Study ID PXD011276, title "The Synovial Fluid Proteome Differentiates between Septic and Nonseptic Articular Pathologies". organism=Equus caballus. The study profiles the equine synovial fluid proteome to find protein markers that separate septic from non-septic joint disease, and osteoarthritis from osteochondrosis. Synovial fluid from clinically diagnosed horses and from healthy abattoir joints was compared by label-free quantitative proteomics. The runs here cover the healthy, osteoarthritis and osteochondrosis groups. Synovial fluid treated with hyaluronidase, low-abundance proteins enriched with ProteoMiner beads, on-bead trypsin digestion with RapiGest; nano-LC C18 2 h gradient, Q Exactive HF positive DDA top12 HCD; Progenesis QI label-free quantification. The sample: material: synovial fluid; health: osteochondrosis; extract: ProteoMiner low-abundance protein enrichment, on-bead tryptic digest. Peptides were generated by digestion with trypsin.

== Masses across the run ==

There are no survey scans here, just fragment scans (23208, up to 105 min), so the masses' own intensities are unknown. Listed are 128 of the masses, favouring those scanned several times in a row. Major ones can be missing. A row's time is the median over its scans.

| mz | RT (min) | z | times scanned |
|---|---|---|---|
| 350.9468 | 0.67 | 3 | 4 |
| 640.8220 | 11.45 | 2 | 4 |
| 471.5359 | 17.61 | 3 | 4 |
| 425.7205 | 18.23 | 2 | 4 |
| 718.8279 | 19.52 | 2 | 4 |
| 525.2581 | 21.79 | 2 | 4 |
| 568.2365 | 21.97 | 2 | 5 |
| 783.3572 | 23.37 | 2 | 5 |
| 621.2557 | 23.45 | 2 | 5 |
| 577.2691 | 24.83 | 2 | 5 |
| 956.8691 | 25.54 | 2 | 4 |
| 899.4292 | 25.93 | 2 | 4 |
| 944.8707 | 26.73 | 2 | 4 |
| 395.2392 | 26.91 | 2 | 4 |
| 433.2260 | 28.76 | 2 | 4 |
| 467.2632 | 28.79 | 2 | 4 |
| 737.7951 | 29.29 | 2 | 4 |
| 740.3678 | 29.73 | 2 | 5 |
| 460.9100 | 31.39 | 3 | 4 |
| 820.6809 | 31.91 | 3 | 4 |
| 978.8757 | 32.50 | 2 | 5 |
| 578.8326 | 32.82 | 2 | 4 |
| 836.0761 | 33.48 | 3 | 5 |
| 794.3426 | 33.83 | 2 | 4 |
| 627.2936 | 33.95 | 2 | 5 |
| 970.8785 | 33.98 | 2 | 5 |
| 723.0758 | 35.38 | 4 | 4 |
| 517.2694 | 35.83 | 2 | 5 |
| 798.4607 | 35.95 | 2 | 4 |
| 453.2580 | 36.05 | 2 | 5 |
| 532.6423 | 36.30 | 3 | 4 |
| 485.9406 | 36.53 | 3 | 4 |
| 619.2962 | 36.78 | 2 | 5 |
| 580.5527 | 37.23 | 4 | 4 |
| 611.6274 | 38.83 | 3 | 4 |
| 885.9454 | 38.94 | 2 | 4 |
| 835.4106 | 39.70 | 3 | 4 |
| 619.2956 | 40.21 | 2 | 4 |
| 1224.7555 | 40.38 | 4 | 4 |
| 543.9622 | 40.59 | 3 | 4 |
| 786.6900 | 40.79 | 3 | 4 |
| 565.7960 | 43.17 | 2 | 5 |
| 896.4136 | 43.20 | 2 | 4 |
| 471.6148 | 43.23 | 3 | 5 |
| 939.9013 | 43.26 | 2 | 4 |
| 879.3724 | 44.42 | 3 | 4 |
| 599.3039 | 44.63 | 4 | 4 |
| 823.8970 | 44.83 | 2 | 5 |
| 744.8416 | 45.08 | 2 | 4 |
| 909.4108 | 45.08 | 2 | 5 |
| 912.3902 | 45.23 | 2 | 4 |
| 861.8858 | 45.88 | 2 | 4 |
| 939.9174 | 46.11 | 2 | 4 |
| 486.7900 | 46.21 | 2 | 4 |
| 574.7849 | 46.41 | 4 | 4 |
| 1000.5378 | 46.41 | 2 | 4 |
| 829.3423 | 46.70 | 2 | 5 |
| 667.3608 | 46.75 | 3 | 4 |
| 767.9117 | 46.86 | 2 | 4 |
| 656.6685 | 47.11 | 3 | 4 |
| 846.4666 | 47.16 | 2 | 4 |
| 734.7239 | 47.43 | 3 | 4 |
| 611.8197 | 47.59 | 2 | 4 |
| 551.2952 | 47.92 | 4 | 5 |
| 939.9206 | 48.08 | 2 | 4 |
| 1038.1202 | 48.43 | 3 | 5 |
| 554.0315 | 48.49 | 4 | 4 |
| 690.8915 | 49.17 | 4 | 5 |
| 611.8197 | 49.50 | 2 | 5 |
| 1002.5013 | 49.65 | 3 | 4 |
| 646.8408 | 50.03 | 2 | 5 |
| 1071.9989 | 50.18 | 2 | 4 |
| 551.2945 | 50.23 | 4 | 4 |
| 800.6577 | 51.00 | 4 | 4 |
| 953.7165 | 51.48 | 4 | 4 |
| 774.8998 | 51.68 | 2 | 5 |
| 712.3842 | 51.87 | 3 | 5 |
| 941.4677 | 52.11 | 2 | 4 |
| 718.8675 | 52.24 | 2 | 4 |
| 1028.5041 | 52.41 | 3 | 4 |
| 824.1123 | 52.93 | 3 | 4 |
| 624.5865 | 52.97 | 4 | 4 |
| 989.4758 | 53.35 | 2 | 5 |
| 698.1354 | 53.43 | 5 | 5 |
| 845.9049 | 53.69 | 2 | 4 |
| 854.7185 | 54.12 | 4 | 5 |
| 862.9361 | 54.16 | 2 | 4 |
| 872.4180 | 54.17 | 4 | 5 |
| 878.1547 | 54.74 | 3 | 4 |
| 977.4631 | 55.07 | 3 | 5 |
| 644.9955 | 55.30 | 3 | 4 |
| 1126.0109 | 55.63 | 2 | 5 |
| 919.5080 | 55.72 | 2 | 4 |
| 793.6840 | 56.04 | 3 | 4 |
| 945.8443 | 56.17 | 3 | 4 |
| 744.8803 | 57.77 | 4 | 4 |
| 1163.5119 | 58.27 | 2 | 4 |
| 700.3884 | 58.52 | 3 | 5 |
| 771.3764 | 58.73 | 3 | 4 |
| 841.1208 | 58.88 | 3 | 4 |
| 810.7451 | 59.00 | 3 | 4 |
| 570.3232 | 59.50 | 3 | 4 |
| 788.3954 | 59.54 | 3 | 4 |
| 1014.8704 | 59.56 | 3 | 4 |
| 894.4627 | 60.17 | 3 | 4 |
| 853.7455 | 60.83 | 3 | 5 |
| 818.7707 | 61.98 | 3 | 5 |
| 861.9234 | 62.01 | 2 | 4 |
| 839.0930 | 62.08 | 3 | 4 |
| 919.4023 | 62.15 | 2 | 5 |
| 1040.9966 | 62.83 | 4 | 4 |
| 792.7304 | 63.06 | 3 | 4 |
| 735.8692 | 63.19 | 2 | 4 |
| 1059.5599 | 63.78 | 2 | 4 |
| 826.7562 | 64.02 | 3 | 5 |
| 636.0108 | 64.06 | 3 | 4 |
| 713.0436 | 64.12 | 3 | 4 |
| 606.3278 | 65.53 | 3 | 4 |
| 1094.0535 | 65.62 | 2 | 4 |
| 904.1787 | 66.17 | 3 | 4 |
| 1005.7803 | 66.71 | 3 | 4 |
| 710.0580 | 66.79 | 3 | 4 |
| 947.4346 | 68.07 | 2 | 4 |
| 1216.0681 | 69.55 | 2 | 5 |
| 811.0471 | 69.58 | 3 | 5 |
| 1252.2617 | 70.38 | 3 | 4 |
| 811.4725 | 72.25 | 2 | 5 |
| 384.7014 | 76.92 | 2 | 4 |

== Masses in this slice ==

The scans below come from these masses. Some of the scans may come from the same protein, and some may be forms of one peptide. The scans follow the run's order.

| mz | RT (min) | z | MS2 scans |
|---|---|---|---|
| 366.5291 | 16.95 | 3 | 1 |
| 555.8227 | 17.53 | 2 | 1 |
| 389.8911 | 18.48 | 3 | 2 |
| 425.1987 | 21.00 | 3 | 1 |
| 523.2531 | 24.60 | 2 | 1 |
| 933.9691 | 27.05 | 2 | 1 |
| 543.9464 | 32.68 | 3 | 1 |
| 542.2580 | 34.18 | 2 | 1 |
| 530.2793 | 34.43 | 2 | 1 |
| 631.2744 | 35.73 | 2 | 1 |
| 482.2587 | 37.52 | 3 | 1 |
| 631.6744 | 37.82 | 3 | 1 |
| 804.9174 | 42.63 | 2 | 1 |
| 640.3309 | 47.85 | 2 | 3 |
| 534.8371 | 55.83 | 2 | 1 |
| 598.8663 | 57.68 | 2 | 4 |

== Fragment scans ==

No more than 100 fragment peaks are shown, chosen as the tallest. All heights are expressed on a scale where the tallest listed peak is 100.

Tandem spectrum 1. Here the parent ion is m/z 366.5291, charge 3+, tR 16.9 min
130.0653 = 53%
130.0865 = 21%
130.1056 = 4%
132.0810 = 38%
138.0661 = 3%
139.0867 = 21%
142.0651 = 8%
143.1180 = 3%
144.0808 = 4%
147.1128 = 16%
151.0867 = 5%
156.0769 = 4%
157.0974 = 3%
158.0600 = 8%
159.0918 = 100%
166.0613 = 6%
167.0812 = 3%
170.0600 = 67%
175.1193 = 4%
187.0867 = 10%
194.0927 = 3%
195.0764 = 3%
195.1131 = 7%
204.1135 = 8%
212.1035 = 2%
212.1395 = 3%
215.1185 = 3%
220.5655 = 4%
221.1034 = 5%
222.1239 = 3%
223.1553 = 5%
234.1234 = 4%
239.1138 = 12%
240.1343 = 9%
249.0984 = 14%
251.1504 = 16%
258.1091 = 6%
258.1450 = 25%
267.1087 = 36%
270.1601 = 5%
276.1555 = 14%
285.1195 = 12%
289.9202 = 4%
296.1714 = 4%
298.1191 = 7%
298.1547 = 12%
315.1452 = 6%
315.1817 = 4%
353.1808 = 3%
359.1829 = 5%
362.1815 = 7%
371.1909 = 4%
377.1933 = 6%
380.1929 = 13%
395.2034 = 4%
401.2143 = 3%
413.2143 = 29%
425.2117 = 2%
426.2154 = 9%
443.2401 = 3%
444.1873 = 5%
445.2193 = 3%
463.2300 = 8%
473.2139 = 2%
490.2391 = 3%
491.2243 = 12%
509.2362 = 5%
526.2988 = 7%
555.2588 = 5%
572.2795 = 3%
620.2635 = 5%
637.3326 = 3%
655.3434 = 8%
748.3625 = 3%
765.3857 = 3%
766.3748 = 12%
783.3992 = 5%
Suggested sequence: KWQELHEK [fairly confident, 95%]
Peak identities: 130.09: y1-NH3; 147.11: y1; 159.09: Imm-W; 222.12: b3 2+; 258.15: y2-H2O; 276.16: y2; 298.15: b2-NH3; 315.18: b2; 353.18: QEL-H2O internal; 362.18: ELH-H2O internal; 371.19: QEL internal; 380.19: ELH internal; 395.20: y3-H2O; 413.21: y3; 426.22: b3-NH3; 443.24: b3; 444.19: WQE internal; 509.24: ELHE internal; 526.30: y4; 555.26: b4-NH3; 572.28: b4; 637.33: y5-H2O; 655.34: y5; 765.39: y6-H2O; 766.37: y6-NH3; 783.40: y6

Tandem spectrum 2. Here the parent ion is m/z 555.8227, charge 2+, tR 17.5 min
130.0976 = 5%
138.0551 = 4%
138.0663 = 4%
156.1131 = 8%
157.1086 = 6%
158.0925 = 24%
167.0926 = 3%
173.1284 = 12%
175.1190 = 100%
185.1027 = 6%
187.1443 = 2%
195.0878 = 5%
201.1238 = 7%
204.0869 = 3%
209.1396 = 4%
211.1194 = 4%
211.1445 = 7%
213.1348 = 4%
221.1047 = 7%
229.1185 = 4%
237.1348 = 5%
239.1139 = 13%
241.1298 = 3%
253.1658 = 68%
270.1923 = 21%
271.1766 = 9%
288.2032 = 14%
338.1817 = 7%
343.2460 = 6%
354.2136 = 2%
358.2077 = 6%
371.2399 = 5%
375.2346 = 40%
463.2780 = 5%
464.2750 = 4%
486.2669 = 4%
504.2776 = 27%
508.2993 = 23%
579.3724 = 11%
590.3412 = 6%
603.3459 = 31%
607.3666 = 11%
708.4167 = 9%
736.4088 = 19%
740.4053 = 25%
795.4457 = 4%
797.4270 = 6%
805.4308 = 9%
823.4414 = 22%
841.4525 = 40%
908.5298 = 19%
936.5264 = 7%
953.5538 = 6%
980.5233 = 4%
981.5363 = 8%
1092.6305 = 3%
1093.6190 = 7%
Suggested sequence: LRTHVESLR [confident, 99%]
Peak identities: 157.11: y1-H2O; 158.09: y1-NH3; 173.13: SL-CO internal; 175.12: y1; 201.12: SL internal; 209.14: HV-CO internal; 211.12: TH-CO internal; 221.10: TH-H2O internal; 229.12: VE internal; 237.13: HV internal; 239.11: TH internal; 253.17: b2-NH3; 270.19: b2; 271.18: y2-NH3; 288.20: y2; 338.18: THV internal; 343.25: a3; 354.21: b3-NH3; 358.21: y3-NH3; 371.24: b3; 375.23: y3; 486.27: y4-H2O; 504.28: y4; 508.30: b4; 579.37: a5; 590.34: b5-NH3; 603.35: y5; 607.37: b5; 708.42: a6; 736.41: b6; 740.41: y6; 795.45: a7; 805.43: b7-H2O; 823.44: b7; 841.45: y7; 908.53: a8; 936.53: b8; 980.52: y8-NH3

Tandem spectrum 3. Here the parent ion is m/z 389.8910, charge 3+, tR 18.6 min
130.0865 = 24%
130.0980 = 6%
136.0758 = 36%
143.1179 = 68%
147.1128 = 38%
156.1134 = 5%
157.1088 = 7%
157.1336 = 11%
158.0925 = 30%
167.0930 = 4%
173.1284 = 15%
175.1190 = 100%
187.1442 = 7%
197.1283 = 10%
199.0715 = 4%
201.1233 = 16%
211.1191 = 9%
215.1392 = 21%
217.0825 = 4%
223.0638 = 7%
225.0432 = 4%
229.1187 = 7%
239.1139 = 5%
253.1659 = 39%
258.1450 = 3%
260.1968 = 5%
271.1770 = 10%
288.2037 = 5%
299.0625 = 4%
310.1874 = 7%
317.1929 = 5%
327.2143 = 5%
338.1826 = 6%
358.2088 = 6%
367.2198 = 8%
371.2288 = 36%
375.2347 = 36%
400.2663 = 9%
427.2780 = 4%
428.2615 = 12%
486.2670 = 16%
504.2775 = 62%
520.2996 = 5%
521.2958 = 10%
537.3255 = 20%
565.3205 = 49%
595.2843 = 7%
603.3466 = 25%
Compared with scan 2, this peptide measures about 57.02 Da heavier. Shared peaks include that scan's y1, y2, y3, y4 and y5. Moved by the same mass: scan 2's b2 to 327.21, b3 to 428.26, b4 to 565.32.
Suggested sequence: (+57.02)-LRTHVESLR [leaning, 70%]
Peak identities: 143.12: a1; 157.11: y1-H2O; 158.09: y1-NH3; 173.13: SL-CO internal; 175.12: y1; 199.07: ES-H2O internal; 201.12: SL internal; 211.12: TH-CO internal; 217.08: ES internal; 229.12: VE internal; 239.11: TH internal; 271.18: y2-NH3; 288.20: y2; 310.19: b2-NH3; 327.21: b2; 338.18: THV internal; 358.21: y3-NH3; 375.23: y3; 400.27: a3; 428.26: b3; 486.27: y4-H2O; 504.28: y4; 537.33: a4; 565.32: b4; 603.35: y5

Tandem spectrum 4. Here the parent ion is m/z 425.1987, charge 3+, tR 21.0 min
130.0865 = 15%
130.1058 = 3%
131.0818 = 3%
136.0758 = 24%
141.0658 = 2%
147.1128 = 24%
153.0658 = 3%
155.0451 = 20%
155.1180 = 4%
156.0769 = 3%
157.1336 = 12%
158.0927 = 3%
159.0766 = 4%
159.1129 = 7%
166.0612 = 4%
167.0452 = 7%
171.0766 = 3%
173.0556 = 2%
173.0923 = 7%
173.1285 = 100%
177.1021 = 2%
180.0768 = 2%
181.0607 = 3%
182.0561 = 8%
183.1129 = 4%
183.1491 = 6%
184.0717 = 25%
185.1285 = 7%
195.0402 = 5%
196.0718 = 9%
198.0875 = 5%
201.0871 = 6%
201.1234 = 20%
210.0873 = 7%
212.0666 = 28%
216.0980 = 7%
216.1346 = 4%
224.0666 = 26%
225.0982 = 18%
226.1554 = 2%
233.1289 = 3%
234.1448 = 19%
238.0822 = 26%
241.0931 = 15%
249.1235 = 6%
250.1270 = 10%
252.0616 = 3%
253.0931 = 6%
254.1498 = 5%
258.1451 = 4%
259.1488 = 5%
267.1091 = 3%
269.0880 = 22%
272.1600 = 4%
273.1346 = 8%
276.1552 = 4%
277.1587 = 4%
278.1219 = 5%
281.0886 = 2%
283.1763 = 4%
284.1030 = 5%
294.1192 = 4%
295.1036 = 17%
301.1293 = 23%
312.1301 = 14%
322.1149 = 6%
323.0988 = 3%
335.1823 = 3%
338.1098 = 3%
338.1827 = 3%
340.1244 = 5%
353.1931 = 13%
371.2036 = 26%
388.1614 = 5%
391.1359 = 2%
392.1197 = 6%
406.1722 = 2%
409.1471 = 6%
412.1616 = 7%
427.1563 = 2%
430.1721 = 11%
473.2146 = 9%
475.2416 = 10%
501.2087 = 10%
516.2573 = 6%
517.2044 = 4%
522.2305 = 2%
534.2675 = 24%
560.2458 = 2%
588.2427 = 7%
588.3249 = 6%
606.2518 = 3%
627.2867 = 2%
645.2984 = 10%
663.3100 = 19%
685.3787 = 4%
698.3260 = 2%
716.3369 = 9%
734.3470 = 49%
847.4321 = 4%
Suggested sequence: D(-18.01)GGGASLAEYHSK [fairly confident, 85%]
Peak identities: 130.09: y1-NH3; 136.08: Imm-Y; 147.11: y1; 155.05: b2; 177.10: y3-H2O 2+; 184.07: a3; 198.09: GAS-H2O internal; 212.07: b3; 216.10: GAS internal; 216.13: y2-H2O; 234.14: y2; 241.09: a4; 254.15: ASL-H2O internal; 269.09: b4; 272.16: ASL internal; 312.13: a5; 322.11: b5-H2O; 340.12: b5; 353.19: y3-H2O; 371.20: y3; 388.16: YHS internal; 409.15: b6-H2O; 412.16: EYH-H2O internal; 427.16: b6; 430.17: EYH internal; 501.21: AEYH internal; 516.26: y4-H2O; 517.20: EYHS internal; 522.23: b7-H2O; 534.27: y4; 645.30: y5-H2O; 663.31: y5; 716.34: y6-H2O; 734.35: y6; 847.43: y7

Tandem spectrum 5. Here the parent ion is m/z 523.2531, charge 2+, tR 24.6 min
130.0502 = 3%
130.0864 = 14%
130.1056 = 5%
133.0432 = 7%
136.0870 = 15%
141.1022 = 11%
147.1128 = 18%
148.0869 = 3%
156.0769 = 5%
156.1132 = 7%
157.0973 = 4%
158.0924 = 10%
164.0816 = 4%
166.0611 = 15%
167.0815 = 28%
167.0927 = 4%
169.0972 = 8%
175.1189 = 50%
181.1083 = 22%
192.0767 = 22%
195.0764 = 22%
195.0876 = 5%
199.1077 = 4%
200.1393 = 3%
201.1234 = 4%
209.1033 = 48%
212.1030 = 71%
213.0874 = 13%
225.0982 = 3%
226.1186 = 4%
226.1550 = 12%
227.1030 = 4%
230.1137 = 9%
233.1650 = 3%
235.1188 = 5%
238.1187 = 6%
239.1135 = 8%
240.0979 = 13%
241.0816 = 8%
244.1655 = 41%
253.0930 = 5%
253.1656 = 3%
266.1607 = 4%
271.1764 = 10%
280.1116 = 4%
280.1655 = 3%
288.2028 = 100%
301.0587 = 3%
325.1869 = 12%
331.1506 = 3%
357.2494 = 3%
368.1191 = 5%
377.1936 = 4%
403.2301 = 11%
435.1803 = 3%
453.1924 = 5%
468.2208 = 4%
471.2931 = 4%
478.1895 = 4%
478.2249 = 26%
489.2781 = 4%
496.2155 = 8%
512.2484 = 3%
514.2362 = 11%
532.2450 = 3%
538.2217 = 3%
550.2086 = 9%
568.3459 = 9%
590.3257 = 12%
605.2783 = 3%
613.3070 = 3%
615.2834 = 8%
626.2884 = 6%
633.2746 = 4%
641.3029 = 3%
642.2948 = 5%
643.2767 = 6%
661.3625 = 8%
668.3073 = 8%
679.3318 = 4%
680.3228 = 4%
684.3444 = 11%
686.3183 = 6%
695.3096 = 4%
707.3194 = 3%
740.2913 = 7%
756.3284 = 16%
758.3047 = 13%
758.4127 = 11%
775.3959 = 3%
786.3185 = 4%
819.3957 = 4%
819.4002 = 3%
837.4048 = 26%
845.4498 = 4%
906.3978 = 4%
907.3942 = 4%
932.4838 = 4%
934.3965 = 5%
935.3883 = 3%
Suggested sequence: AHPALEDLR, carrying an aluminium ion in place of three protons (+23.958 Da) at an undetermined site [fairly confident, 90%]
Peak identities: 158.09: y1-NH3; 175.12: y1; 181.11: a2; 209.10: b2; 271.18: y2-NH3; 288.20: y2; 377.19: b4; 403.23: y3; 435.18: PALE(+23.96) internal; 538.22: y4-H2O; 550.21: PALE(+23.96)D internal; 615.28: a6; 643.28: b6; 740.29: b7-H2O; 758.30: b7; 819.40: y7-H2O; 837.40: y7

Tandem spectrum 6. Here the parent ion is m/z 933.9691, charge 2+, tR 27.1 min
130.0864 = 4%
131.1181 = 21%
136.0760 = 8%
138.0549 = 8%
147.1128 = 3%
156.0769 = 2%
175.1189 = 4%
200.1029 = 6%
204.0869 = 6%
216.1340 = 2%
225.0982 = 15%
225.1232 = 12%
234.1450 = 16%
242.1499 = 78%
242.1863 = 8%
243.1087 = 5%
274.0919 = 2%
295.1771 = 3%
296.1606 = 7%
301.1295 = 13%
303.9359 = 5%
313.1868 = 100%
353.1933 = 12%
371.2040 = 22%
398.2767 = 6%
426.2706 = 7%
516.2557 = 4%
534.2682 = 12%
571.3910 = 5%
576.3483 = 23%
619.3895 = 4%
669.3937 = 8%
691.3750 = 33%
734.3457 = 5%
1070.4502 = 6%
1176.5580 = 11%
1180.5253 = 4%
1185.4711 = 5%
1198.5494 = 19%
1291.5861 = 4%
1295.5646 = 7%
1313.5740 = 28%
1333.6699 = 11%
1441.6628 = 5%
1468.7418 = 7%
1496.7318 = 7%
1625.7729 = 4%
Relative to scan 4, this peptide measures about 593.35 Da heavier. Recurring here: that scan's y1, y2, y3, y4 and y6.
Suggested sequence: LQALKDGGGASLAEYHSK with a sodium ion in place of a proton (+21.982 Da) (unlocalised) [fairly confident, 90%]
Peak identities: 130.09: y1-NH3; 136.08: Imm-Y; 147.11: y1; 200.10: QA internal; 216.13: y2-H2O; 225.10: HS internal; 225.12: b2-NH3; 234.15: y2; 242.15: b2; 242.19: LK internal; 243.11: GGGA internal; 295.18: b3-H2O; 296.16: b3-NH3; 301.13: YH internal; 313.19: b3; 353.19: y3-H2O; 371.20: y3; 398.28: a4; 426.27: b4; 516.26: y4-H2O; 534.27: y4; 691.38: b6; 734.35: y6; 1176.56: y12; 1295.56: y13-H2O; 1313.57: y13; 1333.67: b14; 1441.66: y14; 1468.74: a15; 1496.73: b15

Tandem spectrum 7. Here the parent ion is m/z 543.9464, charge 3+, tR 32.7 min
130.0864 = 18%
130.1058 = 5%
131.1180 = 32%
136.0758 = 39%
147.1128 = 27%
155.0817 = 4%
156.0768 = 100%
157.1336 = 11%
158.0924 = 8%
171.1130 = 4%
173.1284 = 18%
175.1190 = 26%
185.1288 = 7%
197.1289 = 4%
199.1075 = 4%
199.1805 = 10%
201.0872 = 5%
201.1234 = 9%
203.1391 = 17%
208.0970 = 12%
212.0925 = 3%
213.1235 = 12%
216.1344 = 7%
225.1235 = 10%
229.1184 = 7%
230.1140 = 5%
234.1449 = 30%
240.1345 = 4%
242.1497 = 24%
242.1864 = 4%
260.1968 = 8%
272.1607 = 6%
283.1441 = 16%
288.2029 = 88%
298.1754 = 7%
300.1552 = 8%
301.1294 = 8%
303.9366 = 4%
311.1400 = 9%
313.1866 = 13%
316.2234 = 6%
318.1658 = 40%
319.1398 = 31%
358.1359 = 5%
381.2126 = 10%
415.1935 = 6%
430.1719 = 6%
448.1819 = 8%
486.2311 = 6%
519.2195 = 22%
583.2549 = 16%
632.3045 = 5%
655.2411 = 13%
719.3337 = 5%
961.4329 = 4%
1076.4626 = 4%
Relative to scan 6, this peptide measures about 237.11 Da lighter. The peaks in common include that scan's b2 and b3. Shifted by that mass: that scan's y13 to 1076.46 (y11 here).
Suggested sequence: LQALKDGGGASLAEYH [confident, 99%]
Peak identities: 136.08: Imm-Y; 156.08: y1; 225.12: b2-NH3; 242.15: b2; 272.16: ASL internal; 301.13: y2-H2O; 313.19: b3; 319.14: y2; 415.19: y8-H2O 2+; 430.17: y3-H2O; 448.18: y3; 519.22: y4; 632.30: y5; 719.33: y6; 961.43: y10; 1076.46: y11

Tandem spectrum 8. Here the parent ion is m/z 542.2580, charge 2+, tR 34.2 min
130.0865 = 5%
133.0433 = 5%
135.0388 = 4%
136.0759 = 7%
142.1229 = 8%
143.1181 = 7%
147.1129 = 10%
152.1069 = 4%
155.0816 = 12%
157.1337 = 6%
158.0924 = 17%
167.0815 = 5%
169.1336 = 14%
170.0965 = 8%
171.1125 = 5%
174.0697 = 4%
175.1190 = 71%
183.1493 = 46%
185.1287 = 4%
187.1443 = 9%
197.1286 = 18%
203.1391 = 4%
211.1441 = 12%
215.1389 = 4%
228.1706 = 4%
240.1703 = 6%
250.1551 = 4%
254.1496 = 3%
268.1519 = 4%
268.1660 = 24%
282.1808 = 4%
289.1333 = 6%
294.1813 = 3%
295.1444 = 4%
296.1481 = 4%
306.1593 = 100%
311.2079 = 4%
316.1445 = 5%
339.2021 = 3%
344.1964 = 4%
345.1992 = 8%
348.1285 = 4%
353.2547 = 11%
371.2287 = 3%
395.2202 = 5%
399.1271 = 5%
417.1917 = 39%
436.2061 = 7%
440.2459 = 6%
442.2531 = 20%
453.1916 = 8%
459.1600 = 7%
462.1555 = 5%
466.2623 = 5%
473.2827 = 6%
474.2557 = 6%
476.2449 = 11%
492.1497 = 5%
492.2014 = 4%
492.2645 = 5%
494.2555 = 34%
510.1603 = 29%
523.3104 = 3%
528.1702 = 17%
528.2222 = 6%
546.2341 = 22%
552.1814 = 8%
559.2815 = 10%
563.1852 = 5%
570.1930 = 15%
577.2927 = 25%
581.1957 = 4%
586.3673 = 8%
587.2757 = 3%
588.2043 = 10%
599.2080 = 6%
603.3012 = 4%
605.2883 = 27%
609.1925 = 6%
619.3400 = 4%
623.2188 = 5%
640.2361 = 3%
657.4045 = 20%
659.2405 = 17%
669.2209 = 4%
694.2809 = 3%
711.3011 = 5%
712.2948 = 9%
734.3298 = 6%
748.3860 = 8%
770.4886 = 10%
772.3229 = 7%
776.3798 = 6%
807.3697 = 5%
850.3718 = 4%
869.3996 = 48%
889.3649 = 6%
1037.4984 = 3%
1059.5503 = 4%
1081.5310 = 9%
Suggested sequence: LTPLAEEMR + an aluminium ion in place of three protons (+23.958 Da) (site open) [fairly confident, 90%]
Peak identities: 158.09: y1-NH3; 175.12: y1; 187.14: a2; 197.13: b2-H2O; 215.14: b2; 282.18: PLA internal; 289.13: y2-NH3; 294.18: b3-H2O; 306.16: y2; 459.16: y3; 570.19: y4-H2O; 588.20: y4; 659.24: y5; 772.32: y6

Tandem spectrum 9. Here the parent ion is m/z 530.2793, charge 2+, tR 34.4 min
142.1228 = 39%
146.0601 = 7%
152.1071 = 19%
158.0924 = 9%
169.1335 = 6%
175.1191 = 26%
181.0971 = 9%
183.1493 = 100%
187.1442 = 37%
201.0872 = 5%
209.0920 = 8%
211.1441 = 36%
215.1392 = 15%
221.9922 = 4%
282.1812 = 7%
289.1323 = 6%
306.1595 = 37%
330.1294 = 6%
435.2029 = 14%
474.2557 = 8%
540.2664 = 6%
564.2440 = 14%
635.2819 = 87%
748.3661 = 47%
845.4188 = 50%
Against scan 8, the neutral mass is about 23.96 Da lighter. The peaks in common include that scan's b2, y1 and y2. Moved by the same mass: that scan's y3 to 435.20, y4 to 564.24, y5 to 635.28, y6 to 748.37.
Suggested sequence: LTPLAEEMR [confident, 99%]
Peak identities: 158.09: y1-NH3; 175.12: y1; 183.15: PL-CO internal; 187.14: a2; 201.09: AE internal; 211.14: PL internal; 215.14: b2; 282.18: PLA internal; 289.13: y2-NH3; 306.16: y2; 330.13: AEE internal; 435.20: y3; 540.27: PLAEE internal; 564.24: y4; 635.28: y5; 748.37: y6; 845.42: y7

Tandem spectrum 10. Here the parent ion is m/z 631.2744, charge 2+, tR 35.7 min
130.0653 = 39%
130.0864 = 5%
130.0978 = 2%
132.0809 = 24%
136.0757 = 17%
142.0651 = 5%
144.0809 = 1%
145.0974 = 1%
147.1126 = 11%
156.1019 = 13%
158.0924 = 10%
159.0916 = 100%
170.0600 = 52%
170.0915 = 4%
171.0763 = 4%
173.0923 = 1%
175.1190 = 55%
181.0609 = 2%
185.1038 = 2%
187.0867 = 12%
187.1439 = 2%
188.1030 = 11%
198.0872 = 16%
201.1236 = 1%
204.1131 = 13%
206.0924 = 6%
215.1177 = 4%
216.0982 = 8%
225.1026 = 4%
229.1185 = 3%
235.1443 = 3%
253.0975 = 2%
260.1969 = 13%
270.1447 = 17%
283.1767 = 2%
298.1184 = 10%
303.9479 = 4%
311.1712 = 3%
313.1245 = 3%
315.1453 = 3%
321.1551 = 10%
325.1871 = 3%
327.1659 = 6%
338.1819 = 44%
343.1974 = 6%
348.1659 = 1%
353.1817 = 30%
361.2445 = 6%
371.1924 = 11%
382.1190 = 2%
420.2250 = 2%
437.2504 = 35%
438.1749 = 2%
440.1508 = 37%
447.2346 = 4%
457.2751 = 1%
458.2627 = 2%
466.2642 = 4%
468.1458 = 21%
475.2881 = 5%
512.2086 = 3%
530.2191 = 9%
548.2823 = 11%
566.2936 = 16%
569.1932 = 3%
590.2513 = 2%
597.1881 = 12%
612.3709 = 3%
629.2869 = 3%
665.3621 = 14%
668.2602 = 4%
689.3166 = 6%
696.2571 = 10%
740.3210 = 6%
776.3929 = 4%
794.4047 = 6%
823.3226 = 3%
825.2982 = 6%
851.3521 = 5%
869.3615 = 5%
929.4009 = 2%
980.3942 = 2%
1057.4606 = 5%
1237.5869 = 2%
Suggested sequence: WQEEVEVYR with an aluminium ion in place of three protons (+23.958 Da); the site is not settled [fairly confident, 90%]
Peak identities: 136.08: Imm-Y; 158.09: y1-NH3; 159.09: Imm-W; 175.12: y1; 201.12: EV-CO internal; 229.12: EV internal; 298.12: b2-NH3; 315.15: b2; 321.16: y2-NH3; 338.18: y2; 382.12: E(+23.96)EV internal; 420.23: y3-NH3; 437.25: y3; 440.15: a3; 468.15: b3; 548.28: y4-H2O; 566.29: y4; 569.19: a4; 597.19: b4; 665.36: y5; 668.26: a5; 696.26: b5; 776.39: y6-H2O; 794.40: y6; 825.30: b6; 929.40: y7-H2O; 1057.46: y8-H2O

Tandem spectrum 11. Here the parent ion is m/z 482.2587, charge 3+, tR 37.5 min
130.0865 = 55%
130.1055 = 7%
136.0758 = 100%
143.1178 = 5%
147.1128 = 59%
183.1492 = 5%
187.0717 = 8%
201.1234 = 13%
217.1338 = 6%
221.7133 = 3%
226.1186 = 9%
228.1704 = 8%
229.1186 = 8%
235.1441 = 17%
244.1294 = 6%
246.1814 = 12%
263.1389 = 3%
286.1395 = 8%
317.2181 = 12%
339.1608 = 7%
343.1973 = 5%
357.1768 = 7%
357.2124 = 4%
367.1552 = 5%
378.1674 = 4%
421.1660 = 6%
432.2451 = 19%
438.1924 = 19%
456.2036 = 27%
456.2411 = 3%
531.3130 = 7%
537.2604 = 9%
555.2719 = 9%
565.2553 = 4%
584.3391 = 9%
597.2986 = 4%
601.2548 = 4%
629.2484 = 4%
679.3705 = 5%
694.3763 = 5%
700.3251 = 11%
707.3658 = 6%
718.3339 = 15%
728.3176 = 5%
Suggested sequence: VKDLATVYVDAVK with an aluminium ion in place of three protons (+23.958 Da); the site is not settled [fairly confident, 90%]
Peak identities: 130.09: y1-NH3; 136.08: Imm-Y; 147.11: y1; 201.12: TV internal; 228.17: b2; 229.12: DL internal; 235.14: VY-CO internal; 244.13: KD internal; 246.18: y2; 263.14: VY internal; 317.22: y3; 343.20: b3; 357.21: KDL internal; 438.19: y4-H2O; 456.20: y4; 537.26: y5-H2O; 555.27: y5; 700.33: y6-H2O; 718.33: y6

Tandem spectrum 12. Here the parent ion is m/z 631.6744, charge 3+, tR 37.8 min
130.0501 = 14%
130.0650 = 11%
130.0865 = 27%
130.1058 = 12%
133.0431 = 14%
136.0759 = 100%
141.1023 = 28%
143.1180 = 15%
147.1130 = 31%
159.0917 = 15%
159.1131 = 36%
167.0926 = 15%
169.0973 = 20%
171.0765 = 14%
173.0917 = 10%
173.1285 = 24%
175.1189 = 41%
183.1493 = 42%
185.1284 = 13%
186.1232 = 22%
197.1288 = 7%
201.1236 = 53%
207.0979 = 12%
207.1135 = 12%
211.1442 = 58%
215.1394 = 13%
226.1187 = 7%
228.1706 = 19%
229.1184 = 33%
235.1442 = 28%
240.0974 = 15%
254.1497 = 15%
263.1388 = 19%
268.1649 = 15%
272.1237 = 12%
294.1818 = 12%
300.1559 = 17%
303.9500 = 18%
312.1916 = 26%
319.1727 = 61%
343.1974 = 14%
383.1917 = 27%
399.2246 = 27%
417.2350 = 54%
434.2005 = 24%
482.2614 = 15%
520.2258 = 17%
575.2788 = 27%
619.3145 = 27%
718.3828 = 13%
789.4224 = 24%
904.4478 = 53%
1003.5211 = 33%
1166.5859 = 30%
Compared with scan 11, the neutral mass is about 448.25 Da heavier. Recurring here: that scan's b2 and b3. Shifted by that mass: scan 11's y4 to 904.45 (y8 here), y5 to 1003.52 (y9 here), y6 to 1166.59 (y10 here).
Suggested sequence: VKDLATVYVDAVK(+57.02)DSGR [leaning, 75%]
Peak identities: 136.08: Imm-Y; 175.12: y1; 211.14: b2-NH3; 228.17: b2; 300.16: DLA internal; 319.17: y3; 343.20: b3; 434.20: y4; 575.28: y10-NH3 2+; 619.31: y5; 718.38: y6; 789.42: y7; 904.45: y8; 1003.52: y9; 1166.59: y10

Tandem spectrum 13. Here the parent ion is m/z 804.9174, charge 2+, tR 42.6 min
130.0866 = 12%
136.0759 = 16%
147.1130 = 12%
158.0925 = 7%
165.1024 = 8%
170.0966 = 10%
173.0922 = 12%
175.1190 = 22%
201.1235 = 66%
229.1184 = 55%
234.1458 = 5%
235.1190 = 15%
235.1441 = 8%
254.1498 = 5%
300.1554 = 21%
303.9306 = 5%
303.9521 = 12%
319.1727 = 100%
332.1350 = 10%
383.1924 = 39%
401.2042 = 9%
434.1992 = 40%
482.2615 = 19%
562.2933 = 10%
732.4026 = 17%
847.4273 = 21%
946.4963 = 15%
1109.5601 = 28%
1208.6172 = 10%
Suggested sequence: DLATVYVDAVKDSGR [confident, 99%]
Peak identities: 136.08: Imm-Y; 158.09: y1-NH3; 173.09: AT internal; 175.12: y1; 201.12: a2; 229.12: b2; 300.16: b3; 319.17: y3; 383.19: b4-H2O; 401.20: b4; 434.20: y4; 482.26: b5-H2O; 562.29: y5; 732.40: y7; 847.43: y8; 946.50: y9; 1109.56: y10; 1208.62: y11

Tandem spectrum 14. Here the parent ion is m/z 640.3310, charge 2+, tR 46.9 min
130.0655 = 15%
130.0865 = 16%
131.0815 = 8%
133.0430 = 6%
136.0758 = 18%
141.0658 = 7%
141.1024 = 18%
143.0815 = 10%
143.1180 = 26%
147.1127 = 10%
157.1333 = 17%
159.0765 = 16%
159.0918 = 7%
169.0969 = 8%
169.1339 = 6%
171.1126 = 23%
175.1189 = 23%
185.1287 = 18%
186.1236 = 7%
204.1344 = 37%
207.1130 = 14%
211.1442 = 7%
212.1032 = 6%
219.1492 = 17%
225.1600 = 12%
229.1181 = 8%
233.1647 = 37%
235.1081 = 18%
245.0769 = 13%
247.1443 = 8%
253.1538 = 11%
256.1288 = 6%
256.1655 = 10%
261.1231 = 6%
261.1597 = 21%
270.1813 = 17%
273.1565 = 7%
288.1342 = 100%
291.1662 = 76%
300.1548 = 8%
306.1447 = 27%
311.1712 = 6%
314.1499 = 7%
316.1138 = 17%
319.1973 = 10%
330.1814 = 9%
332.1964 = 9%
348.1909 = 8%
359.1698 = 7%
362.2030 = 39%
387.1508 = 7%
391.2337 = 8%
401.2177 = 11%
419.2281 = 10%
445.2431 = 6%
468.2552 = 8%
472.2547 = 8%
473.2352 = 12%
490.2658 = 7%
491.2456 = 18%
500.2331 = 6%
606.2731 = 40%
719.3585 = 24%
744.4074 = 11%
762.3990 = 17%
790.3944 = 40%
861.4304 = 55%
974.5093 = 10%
Suggested sequence: no reliable match

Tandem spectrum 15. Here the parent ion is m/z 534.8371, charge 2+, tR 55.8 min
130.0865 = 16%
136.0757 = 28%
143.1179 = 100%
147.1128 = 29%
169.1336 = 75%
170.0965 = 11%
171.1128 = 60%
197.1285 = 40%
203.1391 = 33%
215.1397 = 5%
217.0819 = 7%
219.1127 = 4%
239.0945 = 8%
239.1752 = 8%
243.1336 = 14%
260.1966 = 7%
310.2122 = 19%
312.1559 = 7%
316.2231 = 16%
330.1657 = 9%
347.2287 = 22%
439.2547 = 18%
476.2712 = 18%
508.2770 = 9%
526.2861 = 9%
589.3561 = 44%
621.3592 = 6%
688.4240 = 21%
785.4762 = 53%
Suggested sequence: GLLPVLESLK [confident, 99%]
Peak identities: 130.09: y1-NH3; 143.12: a2; 147.11: y1; 169.13: PV-CO internal; 171.11: b2; 197.13: PV internal; 215.14: LE-CO internal; 217.08: ES internal; 243.13: LE internal; 260.20: y2; 310.21: LPV internal; 312.16: LES-H2O internal; 330.17: LES internal; 347.23: y3; 439.25: PVLE internal; 476.27: y4; 526.29: PVLES internal; 589.36: y5; 688.42: y6; 785.48: y7

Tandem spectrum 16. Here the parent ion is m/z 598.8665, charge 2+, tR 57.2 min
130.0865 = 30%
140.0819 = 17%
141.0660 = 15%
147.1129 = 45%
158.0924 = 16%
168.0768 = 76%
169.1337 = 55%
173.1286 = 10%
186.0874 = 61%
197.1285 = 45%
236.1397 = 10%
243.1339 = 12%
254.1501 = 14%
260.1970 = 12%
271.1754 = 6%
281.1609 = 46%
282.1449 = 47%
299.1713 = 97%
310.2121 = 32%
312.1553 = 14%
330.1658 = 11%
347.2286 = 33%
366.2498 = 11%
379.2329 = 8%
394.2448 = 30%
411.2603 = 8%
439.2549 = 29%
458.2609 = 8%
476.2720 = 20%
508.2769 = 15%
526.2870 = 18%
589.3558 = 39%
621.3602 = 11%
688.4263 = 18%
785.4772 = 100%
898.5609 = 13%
Relative to scan 15, the neutral mass is about 128.06 Da heavier. Recurring here: scan 15's y1, y2, y3, y4, y5, y6 and y7. Moved by the same mass: that scan's b2 to 299.17 (b3 here).
Suggested sequence: QGLLPVLESLK [confident, 99%]
Peak identities: 130.09: y1-NH3; 147.11: y1; 158.09: a2; 168.08: b2-H2O; 169.13: PV-CO internal; 186.09: b2; 197.13: PV internal; 243.13: LE internal; 260.20: y2; 271.18: a3; 281.16: b3-H2O; 282.14: b3-NH3; 299.17: b3; 310.21: LPV internal; 312.16: LES-H2O internal; 330.17: LES internal; 347.23: y3; 394.24: b4-H2O; 439.25: PVLE internal; 458.26: y4-H2O; 476.27: y4; 526.29: PVLES internal; 589.36: y5; 688.43: y6; 785.48: y7; 898.56: y8

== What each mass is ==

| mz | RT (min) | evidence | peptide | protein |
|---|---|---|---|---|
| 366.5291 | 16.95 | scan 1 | KWQELHEK | APOA1 |
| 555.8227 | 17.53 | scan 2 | LRTHVESLR | APOA1 |
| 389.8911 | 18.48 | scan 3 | (+57.02)-LRTHVESLR (uncertain) | APOA1, if the peptide is right |
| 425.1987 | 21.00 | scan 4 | D(-18.01)GGGASLAEYHSK | APOA1 |
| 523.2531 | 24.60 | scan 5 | AHPALEDLR with an aluminium ion in place of three protons (+23.958 Da); the site is not settled | APOA1 |
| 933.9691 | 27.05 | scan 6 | LQALKDGGGASLAEYHSK with a sodium ion in place of a proton (+21.982 Da) (unlocalised) | APOA1 |
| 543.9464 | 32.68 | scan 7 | LQALKDGGGASLAEYH | APOA1 |
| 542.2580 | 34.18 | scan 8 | LTPLAEEMR with an aluminium ion in place of three protons (+23.958 Da); the site is not settled | APOA1 |
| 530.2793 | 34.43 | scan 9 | LTPLAEEMR | APOA1 |
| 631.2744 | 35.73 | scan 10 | WQEEVEVYR, carrying an aluminium ion in place of three protons (+23.958 Da) at an undetermined site | APOA1 |
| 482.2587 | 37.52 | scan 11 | VKDLATVYVDAVK with an aluminium ion in place of three protons (+23.958 Da) (unlocalised) | APOA1 |
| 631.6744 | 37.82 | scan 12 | VKDLATVYVDAVK(+57.02)DSGR (uncertain) | APOA1, if the peptide is right |
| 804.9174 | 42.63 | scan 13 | DLATVYVDAVKDSGR | APOA1 |
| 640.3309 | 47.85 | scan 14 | unassigned | - |
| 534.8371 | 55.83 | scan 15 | GLLPVLESLK | APOA1 |
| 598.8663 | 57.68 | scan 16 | QGLLPVLESLK | APOA1 |

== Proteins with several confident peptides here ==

- Scans 1, 2, 4, 5, 6, 7, 8, 9, 10, 11, 13, 15 and 16: 12 peptides of Apolipoprotein A-I (APOA1, A0A9L0RR06). These scans cover residues 34-50, 131-139, 141-157, 160-168, 186-203 and 215-234 of its 251 residues. Scans 3 and 12 may belong here too.